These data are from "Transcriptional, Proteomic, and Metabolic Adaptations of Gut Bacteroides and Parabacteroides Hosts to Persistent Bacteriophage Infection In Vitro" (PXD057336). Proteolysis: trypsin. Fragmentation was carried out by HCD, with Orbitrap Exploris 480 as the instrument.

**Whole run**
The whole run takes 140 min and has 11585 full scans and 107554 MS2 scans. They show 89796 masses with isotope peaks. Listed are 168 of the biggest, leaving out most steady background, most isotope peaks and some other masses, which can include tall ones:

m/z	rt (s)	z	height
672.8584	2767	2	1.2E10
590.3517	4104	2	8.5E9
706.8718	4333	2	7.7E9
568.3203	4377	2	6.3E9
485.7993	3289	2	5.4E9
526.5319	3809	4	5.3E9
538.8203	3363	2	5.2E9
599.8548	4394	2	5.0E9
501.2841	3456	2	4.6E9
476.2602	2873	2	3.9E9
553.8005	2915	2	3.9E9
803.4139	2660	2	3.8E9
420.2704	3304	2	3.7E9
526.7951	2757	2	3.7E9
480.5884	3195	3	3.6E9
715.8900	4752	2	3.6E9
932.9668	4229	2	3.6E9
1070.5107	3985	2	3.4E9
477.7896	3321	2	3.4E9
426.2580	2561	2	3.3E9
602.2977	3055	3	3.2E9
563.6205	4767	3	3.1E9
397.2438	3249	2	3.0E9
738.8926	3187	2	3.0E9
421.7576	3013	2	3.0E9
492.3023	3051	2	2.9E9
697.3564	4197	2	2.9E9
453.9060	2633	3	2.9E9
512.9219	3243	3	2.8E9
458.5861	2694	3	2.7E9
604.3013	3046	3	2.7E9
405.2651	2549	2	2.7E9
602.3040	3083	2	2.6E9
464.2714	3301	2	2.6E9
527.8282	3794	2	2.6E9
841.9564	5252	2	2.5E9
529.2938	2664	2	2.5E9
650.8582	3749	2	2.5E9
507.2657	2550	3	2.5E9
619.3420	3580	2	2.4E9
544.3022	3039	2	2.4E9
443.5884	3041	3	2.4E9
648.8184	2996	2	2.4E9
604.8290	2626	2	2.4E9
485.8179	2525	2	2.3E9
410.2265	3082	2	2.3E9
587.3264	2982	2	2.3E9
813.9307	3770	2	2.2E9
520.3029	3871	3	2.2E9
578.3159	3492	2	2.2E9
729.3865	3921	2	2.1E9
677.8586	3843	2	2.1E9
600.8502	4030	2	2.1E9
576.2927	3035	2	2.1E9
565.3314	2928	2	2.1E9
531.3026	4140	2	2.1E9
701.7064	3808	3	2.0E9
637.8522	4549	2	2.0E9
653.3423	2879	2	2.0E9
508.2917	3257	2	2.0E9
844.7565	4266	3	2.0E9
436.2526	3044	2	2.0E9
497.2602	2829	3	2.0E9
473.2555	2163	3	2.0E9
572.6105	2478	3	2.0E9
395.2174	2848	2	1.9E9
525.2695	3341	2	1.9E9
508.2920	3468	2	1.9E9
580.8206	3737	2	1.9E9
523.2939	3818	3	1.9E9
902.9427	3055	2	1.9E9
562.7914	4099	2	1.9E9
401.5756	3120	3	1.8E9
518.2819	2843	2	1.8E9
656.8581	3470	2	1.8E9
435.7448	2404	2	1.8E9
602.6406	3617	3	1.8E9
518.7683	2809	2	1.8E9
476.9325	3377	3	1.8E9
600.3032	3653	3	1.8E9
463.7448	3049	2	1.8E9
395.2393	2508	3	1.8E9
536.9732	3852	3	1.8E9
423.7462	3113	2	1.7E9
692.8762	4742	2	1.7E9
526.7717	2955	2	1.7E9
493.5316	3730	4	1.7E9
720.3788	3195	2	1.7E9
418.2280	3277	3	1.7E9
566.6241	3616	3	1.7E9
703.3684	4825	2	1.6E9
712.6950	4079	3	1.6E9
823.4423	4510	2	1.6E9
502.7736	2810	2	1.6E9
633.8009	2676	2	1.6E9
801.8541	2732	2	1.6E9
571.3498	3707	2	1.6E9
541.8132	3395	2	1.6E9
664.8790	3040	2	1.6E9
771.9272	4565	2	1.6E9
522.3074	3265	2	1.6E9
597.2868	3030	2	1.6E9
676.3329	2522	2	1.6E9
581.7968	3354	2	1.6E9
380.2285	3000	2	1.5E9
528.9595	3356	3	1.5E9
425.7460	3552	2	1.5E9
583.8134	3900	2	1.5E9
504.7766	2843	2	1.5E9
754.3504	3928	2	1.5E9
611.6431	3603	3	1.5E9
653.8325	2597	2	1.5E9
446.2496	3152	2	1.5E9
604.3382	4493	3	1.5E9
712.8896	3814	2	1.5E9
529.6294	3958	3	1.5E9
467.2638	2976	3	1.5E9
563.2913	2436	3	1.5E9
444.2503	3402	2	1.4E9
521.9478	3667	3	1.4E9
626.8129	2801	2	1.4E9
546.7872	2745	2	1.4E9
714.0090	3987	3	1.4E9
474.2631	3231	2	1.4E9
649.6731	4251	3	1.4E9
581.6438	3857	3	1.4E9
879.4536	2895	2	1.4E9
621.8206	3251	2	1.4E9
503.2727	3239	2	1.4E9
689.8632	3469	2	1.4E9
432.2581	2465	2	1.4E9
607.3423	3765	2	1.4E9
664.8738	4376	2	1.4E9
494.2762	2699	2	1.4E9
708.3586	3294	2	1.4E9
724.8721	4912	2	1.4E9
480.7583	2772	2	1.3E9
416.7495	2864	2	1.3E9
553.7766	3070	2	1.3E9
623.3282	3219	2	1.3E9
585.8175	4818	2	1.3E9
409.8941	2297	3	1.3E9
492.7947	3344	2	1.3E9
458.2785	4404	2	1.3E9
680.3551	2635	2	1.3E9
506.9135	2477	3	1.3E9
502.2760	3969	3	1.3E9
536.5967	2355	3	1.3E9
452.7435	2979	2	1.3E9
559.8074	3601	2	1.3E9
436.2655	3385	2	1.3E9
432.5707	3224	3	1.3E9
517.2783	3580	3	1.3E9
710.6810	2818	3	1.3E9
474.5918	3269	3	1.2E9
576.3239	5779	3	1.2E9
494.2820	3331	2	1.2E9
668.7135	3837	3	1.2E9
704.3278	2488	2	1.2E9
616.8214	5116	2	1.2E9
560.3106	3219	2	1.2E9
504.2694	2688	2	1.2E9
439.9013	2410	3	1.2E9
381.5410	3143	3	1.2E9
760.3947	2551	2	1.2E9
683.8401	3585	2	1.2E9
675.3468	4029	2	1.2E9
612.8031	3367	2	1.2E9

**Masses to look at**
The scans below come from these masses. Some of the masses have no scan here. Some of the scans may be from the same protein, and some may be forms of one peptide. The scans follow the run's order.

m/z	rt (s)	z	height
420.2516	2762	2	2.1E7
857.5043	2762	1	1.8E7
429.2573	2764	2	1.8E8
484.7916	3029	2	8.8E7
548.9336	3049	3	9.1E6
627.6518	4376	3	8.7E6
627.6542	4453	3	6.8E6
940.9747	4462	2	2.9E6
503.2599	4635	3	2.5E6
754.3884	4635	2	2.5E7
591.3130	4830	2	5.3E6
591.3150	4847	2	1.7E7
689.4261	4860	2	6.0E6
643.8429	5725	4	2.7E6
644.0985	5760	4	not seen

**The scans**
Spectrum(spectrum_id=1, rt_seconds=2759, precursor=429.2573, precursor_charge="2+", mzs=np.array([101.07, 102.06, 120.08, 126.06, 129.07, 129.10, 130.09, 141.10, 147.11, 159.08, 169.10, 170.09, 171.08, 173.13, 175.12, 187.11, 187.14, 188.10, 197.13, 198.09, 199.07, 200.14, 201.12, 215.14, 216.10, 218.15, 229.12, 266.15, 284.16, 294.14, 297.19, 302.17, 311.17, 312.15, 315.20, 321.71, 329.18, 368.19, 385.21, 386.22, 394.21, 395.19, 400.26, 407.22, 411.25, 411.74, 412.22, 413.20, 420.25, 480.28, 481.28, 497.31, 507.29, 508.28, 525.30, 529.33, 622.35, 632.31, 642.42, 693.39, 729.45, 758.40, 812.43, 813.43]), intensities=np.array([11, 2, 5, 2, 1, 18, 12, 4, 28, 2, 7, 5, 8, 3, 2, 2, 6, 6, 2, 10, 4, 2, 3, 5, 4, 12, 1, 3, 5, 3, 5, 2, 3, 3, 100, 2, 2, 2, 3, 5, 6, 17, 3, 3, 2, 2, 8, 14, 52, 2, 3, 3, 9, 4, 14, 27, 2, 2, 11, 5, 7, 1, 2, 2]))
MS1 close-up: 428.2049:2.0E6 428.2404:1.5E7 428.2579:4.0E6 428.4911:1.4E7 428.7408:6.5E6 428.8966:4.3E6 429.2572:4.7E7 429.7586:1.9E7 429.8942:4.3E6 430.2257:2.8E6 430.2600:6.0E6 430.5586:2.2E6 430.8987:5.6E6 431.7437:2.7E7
Peak assignments: y3+ (315.20), p-H2O++ (420.25), y1+ (147.11), y5+ (529.33), y1-H2O+ (129.10), b5-H2O+ (525.30), b4-NH3+ (413.20), y1-NH3+ (130.09), y2+ (218.15), a1+ (101.07), y6+ (642.42), b2-H2O+ (198.09), b4-H2O+ (412.22), internal PA (169.10), y7+ (729.45), internal IT-CO (187.14), a2+ (188.10), internal SIT-H2O (284.16), y3-H2O+ (297.19), b7-H2O+ (693.39), internal IT (215.14), b2+ (216.10), internal PA-CO (141.10), b2-NH3+ (199.07), b3-H2O+ (311.17), y2-NH3+ (201.12), b3-NH3+ (312.15), y2-H2O+ (200.14), internal SIT (302.17), y6++ (321.71), internal IT-H2O (197.13), b6-H2O+ (622.35), b3+ (329.18)
Call: QSITIPAK [0.99]
From: HU family DNA-binding protein (DWX27_16345, A0A3E4L2H7, Bacteroides intestinalis)

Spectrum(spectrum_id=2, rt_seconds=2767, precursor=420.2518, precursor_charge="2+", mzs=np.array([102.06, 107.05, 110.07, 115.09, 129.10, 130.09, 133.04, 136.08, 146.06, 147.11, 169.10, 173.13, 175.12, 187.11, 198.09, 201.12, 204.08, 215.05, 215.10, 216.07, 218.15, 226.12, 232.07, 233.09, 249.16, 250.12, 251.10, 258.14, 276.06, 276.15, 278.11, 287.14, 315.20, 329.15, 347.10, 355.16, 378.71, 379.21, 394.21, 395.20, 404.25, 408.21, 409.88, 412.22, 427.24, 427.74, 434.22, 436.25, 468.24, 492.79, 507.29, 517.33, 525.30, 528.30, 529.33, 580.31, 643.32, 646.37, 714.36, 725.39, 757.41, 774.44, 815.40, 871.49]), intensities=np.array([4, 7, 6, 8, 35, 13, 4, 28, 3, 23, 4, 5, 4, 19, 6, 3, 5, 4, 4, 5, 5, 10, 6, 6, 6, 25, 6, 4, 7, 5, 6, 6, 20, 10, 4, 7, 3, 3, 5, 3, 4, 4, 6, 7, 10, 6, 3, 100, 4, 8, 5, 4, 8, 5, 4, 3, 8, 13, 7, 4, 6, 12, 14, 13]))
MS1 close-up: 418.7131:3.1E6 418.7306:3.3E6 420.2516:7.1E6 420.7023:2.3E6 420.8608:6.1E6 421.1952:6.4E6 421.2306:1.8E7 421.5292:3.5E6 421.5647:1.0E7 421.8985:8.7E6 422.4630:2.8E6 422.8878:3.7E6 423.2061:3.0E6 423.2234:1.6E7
Compared with scan 1, this peptide measures about 18.01 Da lighter. Recurring here: that scan's y1+, y2+, y3+ and y5+. Moved by the same mass: that scan's b2+ to 198.09.
Peak assignments: y1-H2O+ (129.10), y1+ (147.11), y3+ (315.20), y1-NH3+ (130.09), b5+ (525.30), b4+ (412.22), b2+ (198.09), b5-H2O+ (507.29), b4-H2O+ (394.21), y2+ (218.15), y5+ (529.33), y2-NH3+ (201.12), b4-NH3+ (395.20)
Call: QS[Dehydrated]ITIPAK [0.70]; else QSIT[Dehydrated]IPAK [0.15]
The doubt is over which residue is modified.
From: HU family DNA-binding protein (DWX27_16345, A0A3E4L2H7, Bacteroides intestinalis)

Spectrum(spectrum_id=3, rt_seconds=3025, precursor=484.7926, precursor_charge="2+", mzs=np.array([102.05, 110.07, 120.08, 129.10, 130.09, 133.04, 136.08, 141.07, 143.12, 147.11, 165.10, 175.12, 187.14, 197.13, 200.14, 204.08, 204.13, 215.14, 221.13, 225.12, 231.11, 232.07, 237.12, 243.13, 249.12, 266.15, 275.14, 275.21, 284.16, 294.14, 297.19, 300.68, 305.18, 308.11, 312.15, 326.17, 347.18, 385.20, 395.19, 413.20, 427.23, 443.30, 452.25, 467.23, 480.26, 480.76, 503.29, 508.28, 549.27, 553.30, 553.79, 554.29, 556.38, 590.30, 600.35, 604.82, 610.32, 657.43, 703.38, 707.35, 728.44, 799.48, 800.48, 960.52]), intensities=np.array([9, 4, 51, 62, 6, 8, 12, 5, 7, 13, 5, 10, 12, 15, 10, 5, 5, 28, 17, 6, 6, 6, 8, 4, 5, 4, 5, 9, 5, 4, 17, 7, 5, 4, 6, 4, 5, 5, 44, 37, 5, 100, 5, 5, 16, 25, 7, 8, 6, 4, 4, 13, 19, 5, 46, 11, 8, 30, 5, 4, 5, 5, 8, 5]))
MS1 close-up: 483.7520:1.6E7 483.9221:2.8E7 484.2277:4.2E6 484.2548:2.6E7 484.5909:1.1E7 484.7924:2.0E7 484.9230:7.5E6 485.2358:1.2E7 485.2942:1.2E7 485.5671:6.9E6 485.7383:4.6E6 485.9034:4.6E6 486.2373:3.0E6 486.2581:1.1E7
Peak assignments: y4+ (443.30), y1-H2O+ (129.10), b4-H2O+ (395.19), b4+ (413.20), y6+ (657.43), y5+ (556.38), internal PAK (297.19), y1+ (147.11), y2+ (275.21), b5-H2O+ (508.28), b3+ (312.15), y1-NH3+ (130.09), a3+ (284.16), b3-H2O+ (294.14)
Call: [Gln->pyro-Glu]-QSITIPAKK [0.99]
From: HU family DNA-binding protein (DWX27_16345, A0A3E4L2H7, Bacteroides intestinalis)
Probable second peptide in the scan: ELTFC[Carbamidomethyl]AKPGATVR, 3+, precursor 483.92. Ions: y1+ (175.12), b2+ (243.13), y5+ (503.29), y6+ (600.35), y7+ (728.44), y8+ (799.48)

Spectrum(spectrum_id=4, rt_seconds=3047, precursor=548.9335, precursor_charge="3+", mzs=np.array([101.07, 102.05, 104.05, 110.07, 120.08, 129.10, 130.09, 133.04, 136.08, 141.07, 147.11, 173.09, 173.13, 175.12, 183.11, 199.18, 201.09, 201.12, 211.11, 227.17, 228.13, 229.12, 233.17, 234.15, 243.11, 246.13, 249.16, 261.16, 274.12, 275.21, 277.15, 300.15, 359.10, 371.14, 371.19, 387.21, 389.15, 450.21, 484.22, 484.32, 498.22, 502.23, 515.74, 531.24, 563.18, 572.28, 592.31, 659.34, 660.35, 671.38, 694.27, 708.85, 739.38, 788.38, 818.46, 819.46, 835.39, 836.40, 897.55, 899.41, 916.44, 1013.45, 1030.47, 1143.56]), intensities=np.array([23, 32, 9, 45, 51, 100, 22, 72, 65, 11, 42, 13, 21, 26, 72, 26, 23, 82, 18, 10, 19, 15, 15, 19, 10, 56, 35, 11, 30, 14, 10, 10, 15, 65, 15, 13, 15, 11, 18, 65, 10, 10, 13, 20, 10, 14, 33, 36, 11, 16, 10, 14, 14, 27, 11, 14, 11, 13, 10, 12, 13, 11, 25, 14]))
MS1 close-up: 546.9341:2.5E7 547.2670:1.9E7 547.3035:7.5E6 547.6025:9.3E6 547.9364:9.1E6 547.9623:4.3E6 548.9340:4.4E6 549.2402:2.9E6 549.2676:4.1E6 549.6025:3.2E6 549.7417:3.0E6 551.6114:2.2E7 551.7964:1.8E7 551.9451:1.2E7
Peak assignments: no ion series assigned
Call: no peptide assigned

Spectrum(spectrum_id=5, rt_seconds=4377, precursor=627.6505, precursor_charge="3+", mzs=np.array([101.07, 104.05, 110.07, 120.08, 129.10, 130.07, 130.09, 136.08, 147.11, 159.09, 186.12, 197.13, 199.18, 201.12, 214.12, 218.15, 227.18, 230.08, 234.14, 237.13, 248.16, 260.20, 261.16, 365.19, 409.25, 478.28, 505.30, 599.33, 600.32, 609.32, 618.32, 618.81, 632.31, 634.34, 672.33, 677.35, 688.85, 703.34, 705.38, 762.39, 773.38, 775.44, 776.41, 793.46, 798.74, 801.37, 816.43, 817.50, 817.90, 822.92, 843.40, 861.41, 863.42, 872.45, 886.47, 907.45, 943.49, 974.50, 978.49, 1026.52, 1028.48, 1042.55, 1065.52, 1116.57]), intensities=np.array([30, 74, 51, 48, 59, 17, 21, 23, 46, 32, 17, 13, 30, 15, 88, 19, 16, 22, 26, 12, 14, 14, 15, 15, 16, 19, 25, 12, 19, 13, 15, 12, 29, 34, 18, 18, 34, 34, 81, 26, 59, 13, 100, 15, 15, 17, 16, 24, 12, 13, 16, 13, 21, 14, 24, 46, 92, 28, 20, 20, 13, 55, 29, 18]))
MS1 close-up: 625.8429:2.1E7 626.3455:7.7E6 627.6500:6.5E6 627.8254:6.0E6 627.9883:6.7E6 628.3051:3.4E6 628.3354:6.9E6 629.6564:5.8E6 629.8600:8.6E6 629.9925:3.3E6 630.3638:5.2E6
Peak assignments: y8+ (776.41), y7+ (705.38), imm. M (104.05), y1-H2O+ (129.10), y9+ (907.45), y1+ (147.11), y6+ (634.34), b6+ (703.34), y11+ (1065.52), b9+ (974.50), y5+ (505.30), y1-NH3+ (130.09), y10+ (978.49), b7+ (816.43), y4-NH3++ (201.12)
Call: MNKSELISAMAAESGLTK [0.99]
From: HU family DNA-binding protein (DWX27_16345, A0A3E4L2H7, Bacteroides intestinalis)
Probable second peptide in the scan: VNVGLTYTFGGK, 2+, precursor 628.33. Ions: b2+ (214.12), y3+ (261.16), y6+ (672.33), y7+ (773.38), y8+ (886.47), y9+ (943.49), y10+ (1042.55)

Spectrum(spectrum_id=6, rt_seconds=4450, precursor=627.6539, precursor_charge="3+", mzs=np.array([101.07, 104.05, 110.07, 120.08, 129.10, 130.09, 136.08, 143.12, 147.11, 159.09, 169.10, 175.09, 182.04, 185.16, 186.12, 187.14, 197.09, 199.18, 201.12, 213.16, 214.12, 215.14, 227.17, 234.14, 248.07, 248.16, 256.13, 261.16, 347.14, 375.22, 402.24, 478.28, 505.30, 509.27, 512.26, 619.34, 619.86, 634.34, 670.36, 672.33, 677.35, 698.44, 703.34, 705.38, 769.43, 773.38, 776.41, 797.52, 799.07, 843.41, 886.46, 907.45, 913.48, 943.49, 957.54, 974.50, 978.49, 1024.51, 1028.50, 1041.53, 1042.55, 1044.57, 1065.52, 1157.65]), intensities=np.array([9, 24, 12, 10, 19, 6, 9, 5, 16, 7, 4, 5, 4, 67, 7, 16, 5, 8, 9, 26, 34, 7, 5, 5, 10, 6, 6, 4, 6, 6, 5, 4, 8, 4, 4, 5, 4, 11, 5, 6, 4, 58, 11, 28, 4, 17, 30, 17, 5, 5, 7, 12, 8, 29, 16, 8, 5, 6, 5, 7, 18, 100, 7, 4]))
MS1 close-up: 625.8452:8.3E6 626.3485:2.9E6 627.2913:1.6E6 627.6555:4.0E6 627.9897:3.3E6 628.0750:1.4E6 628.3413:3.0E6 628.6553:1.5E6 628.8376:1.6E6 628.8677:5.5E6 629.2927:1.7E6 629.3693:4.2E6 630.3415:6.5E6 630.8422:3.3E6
Same precursor as scan 5. Shared peaks include that scan's y1+, y5+, y6+, y7+, y8+, y9+, y10+ and y11+.
Peak assignments: y8+ (776.41), y7+ (705.38), imm. M (104.05), y1-H2O+ (129.10), y1+ (147.11), y9+ (907.45), y6+ (634.34), b6+ (703.34), y4-NH3++ (201.12), y5+ (505.30), b9+ (974.50), y11+ (1065.52), y1-NH3+ (130.09), y2+ (248.16), y10+ (978.49)
Call: MNKSELISAMAAESGLTK [0.99]
From: HU family DNA-binding protein (DWX27_16345, A0A3E4L2H7, Bacteroides intestinalis)
Probable second peptide in the scan: VNVGLTYTFGGK, 2+, precursor 628.34. Ions: b2+ (214.12), y3+ (261.16), y5+ (509.27), y6+ (672.33), y7+ (773.38), y8+ (886.46), y9+ (943.49), y10+ (1042.55)

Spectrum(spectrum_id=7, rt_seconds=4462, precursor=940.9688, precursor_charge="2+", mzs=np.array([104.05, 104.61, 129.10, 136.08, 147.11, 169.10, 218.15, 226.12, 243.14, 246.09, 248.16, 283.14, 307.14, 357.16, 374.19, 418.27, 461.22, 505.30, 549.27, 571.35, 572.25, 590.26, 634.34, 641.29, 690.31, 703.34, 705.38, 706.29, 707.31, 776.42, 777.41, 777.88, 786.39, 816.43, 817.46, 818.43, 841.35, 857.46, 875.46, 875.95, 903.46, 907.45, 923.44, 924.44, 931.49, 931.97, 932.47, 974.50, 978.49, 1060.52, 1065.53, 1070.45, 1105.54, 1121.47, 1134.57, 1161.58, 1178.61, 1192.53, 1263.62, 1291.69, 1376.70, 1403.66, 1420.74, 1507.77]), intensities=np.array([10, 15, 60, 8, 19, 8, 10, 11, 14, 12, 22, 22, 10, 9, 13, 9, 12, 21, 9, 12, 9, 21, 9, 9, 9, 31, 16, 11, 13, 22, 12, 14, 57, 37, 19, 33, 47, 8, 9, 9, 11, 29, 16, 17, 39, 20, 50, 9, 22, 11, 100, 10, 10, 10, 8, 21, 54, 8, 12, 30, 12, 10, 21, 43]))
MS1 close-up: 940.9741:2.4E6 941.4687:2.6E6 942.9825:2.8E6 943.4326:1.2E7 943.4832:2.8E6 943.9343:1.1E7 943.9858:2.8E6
Same neutral mass as scan 5, at another charge. The peaks in common include scan 5's y1+, y5+, y6+, y7+, y8+, y9+, y10+ and y11+.
Peak assignments: y11+ (1065.53), y1-H2O+ (129.10), y12+ (1178.61), p-NH3++ (932.47), y15+ (1507.77), b7+ (816.43), y16++ (818.43), b6+ (703.34), y13+ (1291.69), y9+ (907.45), y10+ (978.49), y2+ (248.16), y8+ (776.42), b5+ (590.26), y5+ (505.30), y12-NH3+ (1161.58), y14+ (1420.74), p-H2O++ (931.97), y1+ (147.11), y7+ (705.38), internal NK (243.14), b3+ (374.19), b2+ (246.09), b4+ (461.22), b8+ (903.46), b10+ (1105.54), imm. M (104.05), y6+ (634.34), b5-H2O+ (572.25), b3-NH3+ (357.16), b9+ (974.50), y4+ (418.27), y17++ (875.46)
Call: MNKSELISAMAAESGLTK [0.90]
From: HU family DNA-binding protein (DWX27_16345, A0A3E4L2H7, Bacteroides intestinalis)

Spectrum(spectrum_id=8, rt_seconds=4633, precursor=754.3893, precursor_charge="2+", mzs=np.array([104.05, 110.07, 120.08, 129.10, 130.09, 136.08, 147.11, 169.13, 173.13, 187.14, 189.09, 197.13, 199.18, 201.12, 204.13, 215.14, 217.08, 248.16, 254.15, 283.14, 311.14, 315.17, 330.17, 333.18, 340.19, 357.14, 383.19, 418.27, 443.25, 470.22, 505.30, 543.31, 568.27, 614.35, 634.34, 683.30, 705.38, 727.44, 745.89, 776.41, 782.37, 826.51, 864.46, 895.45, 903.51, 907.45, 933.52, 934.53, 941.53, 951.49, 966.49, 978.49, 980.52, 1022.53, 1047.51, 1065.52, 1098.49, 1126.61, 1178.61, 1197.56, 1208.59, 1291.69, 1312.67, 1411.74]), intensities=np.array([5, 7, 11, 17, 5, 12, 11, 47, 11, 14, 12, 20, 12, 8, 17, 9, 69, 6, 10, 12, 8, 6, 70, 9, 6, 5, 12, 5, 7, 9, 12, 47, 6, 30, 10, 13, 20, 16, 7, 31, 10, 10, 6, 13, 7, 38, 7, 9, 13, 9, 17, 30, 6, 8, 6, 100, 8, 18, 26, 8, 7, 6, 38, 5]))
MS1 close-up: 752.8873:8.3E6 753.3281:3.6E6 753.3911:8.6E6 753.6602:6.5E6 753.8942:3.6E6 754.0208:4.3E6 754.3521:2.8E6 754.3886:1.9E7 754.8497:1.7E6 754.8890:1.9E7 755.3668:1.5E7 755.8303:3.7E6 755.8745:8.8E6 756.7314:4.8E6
Relative to scan 7, the neutral mass is about 373.16 Da lighter. Recurring here: scan 7's y6+, y7+, y8+, y9+, y10+, y11+, y12+ and y13+.
Peak assignments: y11+ (1065.52), b3+ (330.17), b2+ (217.08), y9+ (907.45), y8+ (776.41), y10+ (978.49), y12+ (1178.61), y7+ (705.38), internal LT-H2O (197.13), y1-H2O+ (129.10), internal LT-CO (187.14), a2+ (189.09), y5+ (505.30), internal IS-CO (173.13), y1+ (147.11), y6+ (634.34), internal LT (215.14), internal IS (201.12), b4+ (443.25), y11-H2O+ (1047.51), y13+ (1291.69), y2+ (248.16), y4+ (418.27), imm. M (104.05), y1-NH3+ (130.09)
Call: SELISAMAAESGLTK [0.99]
From: HU family DNA-binding protein (DWX27_16345, A0A3E4L2H7, Bacteroides intestinalis)
Probable second peptide in the scan: GLMGEASGYLEQVR, 2+, precursor 755.37. Ions: y7+ (864.46), y8+ (951.49), y9+ (1022.53), y11+ (1208.59)

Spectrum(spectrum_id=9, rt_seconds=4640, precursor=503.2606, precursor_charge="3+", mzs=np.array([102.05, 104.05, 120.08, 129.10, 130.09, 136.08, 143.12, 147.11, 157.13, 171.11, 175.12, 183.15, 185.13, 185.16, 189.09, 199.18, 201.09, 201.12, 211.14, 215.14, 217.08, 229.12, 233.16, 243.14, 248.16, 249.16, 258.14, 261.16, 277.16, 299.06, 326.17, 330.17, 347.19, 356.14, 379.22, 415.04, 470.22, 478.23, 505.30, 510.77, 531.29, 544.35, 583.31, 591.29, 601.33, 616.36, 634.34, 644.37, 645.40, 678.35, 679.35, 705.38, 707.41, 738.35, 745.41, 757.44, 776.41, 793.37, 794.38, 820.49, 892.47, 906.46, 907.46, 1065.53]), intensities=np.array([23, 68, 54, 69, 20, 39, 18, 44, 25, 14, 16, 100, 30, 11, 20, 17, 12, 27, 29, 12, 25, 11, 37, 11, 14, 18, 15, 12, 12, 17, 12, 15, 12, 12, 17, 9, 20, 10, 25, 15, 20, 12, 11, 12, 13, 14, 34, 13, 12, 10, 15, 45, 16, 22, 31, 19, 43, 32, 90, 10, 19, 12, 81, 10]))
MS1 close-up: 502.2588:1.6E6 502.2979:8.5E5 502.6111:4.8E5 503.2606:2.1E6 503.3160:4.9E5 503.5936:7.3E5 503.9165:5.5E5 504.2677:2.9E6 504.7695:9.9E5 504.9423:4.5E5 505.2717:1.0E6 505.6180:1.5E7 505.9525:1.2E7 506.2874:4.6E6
The same neutral mass as scan 8, in a different charge state and at about the same time. Recurring here: that scan's y1+, y2+, y5+, y6+, y7+, y8+, y9+ and y11+.
Peak assignments: y9+ (907.46), y1-H2O+ (129.10), imm. M (104.05), y7+ (705.38), y1+ (147.11), y8+ (776.41), y6+ (634.34), y4-NH3++ (201.12), y5+ (505.30), b2+ (217.08), imm. E (102.05), a2+ (189.09), y1-NH3+ (130.09), internal SGL (258.14), b3+ (330.17), y2+ (248.16), b6-H2O+ (583.31), y11+ (1065.53)
Call: SELISAMAAESGLTK [0.99]
From: HU family DNA-binding protein (DWX27_16345, A0A3E4L2H7, Bacteroides intestinalis)

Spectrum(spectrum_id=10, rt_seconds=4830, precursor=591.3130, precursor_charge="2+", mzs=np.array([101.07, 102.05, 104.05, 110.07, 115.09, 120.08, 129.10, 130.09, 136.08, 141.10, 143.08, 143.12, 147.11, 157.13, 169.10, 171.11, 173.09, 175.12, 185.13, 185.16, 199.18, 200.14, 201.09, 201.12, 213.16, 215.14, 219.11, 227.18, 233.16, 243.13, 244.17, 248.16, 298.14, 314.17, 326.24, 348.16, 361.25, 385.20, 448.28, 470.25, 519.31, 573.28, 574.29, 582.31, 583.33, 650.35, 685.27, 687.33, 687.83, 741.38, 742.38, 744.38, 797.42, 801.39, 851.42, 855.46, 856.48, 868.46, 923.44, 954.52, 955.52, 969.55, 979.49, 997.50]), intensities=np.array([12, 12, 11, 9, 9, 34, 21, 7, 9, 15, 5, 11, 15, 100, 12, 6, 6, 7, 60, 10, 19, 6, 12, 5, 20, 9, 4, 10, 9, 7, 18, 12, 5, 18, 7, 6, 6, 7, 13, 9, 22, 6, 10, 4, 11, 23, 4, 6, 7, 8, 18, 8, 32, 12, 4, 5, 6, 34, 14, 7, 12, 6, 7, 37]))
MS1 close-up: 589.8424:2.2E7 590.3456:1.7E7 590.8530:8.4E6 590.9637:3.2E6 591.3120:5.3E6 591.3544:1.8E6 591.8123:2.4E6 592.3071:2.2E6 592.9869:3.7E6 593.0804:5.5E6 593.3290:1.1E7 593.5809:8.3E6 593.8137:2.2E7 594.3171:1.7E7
Peak assignments: a2+ (157.13), b2+ (185.13), y9+ (997.50), imm. F (120.08), y8+ (868.46), y7+ (797.42), y6+ (650.35), y5+ (519.31), y1-H2O+ (129.10), b3+ (314.17), y1+ (147.11), y4+ (448.28), y2+ (248.16), internal EA (201.09), imm. E (102.05), imm. M (104.05), internal IT (215.14), y1-NH3+ (130.09), y9-H2O+ (979.49), internal LE (243.13), internal EAF (348.16), internal EA-CO (173.09), y3+ (361.25), internal SI (201.12), p-H2O++ (582.31), internal AF (219.11)
Call: ALEAFMASITK [0.99]
From: HU family DNA-binding protein (DWX27_16345, A0A3E4L2H7, Bacteroides intestinalis)

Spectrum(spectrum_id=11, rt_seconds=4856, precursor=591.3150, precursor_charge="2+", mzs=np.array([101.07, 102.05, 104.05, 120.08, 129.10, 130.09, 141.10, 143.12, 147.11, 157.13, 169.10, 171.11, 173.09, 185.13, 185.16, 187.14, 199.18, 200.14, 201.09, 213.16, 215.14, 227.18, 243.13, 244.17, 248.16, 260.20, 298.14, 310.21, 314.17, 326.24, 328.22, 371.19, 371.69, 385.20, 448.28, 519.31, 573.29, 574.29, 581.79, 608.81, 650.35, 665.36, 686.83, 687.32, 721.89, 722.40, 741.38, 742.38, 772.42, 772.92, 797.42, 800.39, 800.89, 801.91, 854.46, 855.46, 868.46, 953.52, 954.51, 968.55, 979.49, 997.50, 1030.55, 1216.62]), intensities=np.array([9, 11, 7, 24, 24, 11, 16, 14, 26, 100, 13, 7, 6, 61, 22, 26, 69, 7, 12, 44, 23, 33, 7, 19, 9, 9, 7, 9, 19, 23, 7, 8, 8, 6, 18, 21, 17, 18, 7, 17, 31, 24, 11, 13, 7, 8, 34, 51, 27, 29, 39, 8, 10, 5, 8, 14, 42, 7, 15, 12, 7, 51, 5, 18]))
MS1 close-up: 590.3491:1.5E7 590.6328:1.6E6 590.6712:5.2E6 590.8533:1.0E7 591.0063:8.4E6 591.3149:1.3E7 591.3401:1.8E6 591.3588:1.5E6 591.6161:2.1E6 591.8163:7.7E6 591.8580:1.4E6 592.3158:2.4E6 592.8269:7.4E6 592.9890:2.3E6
Same precursor as scan 10 and at about the same time. The peaks in common include that scan's y1+, y2+, y4+, y5+, y6+, y7+, y8+ and y9+.
Peak assignments: a2+ (157.13), b2+ (185.13), y9+ (997.50), y8+ (868.46), y7+ (797.42), y6+ (650.35), y1+ (147.11), imm. F (120.08), y1-H2O+ (129.10), y5+ (519.31), b3+ (314.17), y4+ (448.28), imm. E (102.05), y1-NH3+ (130.09), y2+ (248.16), imm. M (104.05), y9-H2O+ (979.49)
Call: ALEAFMASITK [0.99]
From: HU family DNA-binding protein (DWX27_16345, A0A3E4L2H7, Bacteroides intestinalis)
Probable second peptide in the scan: VLILPAPAEEK, 2+, precursor 590.35. Ions: b2+ (213.16), b3+ (326.24), y5+ (573.29), y7+ (741.38), y8+ (854.46)

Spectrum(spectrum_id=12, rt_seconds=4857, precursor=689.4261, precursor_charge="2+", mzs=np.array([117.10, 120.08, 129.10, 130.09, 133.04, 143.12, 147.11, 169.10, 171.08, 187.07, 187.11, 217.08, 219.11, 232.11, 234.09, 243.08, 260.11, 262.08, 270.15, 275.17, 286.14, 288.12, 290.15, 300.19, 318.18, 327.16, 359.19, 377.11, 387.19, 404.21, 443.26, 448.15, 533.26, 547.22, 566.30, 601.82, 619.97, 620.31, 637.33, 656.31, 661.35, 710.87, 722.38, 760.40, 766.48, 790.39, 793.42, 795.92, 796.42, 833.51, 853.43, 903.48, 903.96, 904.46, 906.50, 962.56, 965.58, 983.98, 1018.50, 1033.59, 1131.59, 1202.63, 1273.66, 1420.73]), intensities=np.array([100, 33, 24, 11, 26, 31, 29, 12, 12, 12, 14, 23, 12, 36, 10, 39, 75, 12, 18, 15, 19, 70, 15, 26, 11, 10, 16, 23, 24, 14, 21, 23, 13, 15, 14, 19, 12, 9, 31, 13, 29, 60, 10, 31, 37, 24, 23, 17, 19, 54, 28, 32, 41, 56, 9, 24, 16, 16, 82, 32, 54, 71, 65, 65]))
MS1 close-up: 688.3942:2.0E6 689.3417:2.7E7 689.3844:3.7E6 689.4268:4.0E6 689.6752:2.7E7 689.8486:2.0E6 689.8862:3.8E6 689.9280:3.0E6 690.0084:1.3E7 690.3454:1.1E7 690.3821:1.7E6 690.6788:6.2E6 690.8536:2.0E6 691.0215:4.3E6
Peak assignments: y8+ (766.48), y1+ (147.11), b3+ (300.19), y1-H2O+ (129.10), y5+ (443.26), y10+ (965.58), b2+ (187.11), b2-H2O+ (169.10), y1-NH3+ (130.09)
Call: SVLIAQPILPGAAK [0.90]
From: DUF4974 domain-containing protein (DWZ32_04845, A0AB37MGJ2, Bacteroides intestinalis)
Probable second peptide in the scan: VC[Carbamidomethyl]TDAVFAAIDLEKEEGAK, 3+, precursor 689.34. Ions: b2+ (260.11), y3+ (275.17), y4+ (404.21), y5+ (533.26), b5+ (547.22), y6+ (661.35), y7+ (790.39), y8+ (903.48), y9+ (1018.50), y10+ (1131.59), y11+ (1202.63), y12+ (1273.66), y13+ (1420.73)

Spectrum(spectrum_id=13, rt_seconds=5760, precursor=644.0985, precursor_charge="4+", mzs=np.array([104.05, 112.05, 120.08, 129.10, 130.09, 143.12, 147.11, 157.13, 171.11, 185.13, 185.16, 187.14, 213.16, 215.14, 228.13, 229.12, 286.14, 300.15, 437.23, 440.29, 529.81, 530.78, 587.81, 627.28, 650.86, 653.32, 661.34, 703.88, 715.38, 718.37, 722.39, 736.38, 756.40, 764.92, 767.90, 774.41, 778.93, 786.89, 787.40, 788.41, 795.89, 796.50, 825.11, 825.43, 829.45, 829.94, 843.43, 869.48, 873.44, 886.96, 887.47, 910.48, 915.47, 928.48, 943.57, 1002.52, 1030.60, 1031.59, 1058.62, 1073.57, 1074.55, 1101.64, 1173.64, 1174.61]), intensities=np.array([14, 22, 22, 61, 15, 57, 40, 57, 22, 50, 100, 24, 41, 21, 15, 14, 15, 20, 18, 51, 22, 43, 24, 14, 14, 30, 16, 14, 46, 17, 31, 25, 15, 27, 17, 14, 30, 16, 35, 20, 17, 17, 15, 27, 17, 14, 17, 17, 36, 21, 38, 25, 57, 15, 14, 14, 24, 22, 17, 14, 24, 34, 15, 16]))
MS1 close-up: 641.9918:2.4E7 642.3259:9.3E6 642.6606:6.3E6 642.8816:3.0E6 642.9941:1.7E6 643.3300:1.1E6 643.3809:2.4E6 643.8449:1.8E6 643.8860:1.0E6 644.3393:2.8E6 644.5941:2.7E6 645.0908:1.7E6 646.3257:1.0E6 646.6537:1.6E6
Peak assignments: no ion series assigned
Call: unassigned

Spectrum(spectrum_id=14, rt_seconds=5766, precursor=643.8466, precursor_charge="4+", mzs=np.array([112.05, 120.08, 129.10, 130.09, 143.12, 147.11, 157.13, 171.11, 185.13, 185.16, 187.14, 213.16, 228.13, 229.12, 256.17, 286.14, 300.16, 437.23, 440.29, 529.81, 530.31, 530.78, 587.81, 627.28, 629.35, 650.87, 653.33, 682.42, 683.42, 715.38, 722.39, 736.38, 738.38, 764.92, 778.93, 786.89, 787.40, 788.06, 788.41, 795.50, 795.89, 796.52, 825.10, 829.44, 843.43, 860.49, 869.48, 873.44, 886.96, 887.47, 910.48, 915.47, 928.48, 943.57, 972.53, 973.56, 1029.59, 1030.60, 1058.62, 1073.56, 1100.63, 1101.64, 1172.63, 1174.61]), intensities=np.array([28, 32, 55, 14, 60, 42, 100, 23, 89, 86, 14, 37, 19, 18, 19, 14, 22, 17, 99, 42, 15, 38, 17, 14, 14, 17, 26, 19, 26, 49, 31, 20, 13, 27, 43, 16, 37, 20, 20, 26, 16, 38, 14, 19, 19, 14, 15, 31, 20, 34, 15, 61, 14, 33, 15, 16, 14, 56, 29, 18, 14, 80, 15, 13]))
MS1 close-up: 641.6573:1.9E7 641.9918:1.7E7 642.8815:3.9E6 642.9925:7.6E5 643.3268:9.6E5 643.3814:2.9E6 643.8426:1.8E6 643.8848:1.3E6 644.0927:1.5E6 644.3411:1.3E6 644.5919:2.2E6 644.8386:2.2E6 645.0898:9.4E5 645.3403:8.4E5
Peak assignments: b10+ (1073.56), y21++ (1100.63)
Call: EWGKTSISIALELALDAVLSVVEE [0.40]; else KVFEESAVVNLPSDGVVNDALTIR [0.10]
More than one sequence is compatible with the scan.
From: Uridine phosphorylase (BatF92_11080, A0A679HDR3, Bacteroides thetaiotaomicron), if the peptide is right
Probable second peptide in the scan: ALASFLELPPVK, 2+, precursor 642.88. Ions: y1+ (147.11), b2+ (185.13), b3+ (256.17), y4+ (440.29), y7+ (795.50), y9+ (1029.59)

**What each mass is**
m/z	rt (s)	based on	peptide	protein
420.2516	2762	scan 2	QS[Dehydrated]ITIPAK (site uncertain)	HU family DNA-binding protein (A0A3E4L2H7)
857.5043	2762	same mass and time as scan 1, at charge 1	QSITIPAK	HU family DNA-binding protein (A0A3E4L2H7)
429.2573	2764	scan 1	QSITIPAK	HU family DNA-binding protein (A0A3E4L2H7)
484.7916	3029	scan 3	[Gln->pyro-Glu]-QSITIPAKK	HU family DNA-binding protein (A0A3E4L2H7)
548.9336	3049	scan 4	unassigned	-
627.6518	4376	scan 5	MNKSELISAMAAESGLTK	HU family DNA-binding protein (A0A3E4L2H7)
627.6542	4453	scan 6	MNKSELISAMAAESGLTK	HU family DNA-binding protein (A0A3E4L2H7)
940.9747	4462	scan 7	MNKSELISAMAAESGLTK	HU family DNA-binding protein (A0A3E4L2H7)
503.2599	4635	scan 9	SELISAMAAESGLTK	HU family DNA-binding protein (A0A3E4L2H7)
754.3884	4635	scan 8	SELISAMAAESGLTK	HU family DNA-binding protein (A0A3E4L2H7)
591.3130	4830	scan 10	ALEAFMASITK	HU family DNA-binding protein (A0A3E4L2H7)
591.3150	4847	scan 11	ALEAFMASITK	HU family DNA-binding protein (A0A3E4L2H7)
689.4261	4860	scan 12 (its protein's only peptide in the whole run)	SVLIAQPILPGAAK	DUF4974 domain-containing protein (A0AB37MGJ2) (rests on one peptide)
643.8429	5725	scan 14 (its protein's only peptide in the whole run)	EWGKTSISIALELALDAVLSVVEE (only a guess)	Uridine phosphorylase (A0A679HDR3), if the peptide is right (rests on one peptide)
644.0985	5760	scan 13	unassigned	-

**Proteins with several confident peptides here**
- Scans 1, 2, 3, 5, 6, 7, 8, 9, 10 and 11: 5 peptides of HU family DNA-binding protein (DWX27_16345, A0A3E4L2H7, Bacteroides intestinalis). These scans cover residues 1-18, 24-34 and 67-75 of its 90 residues.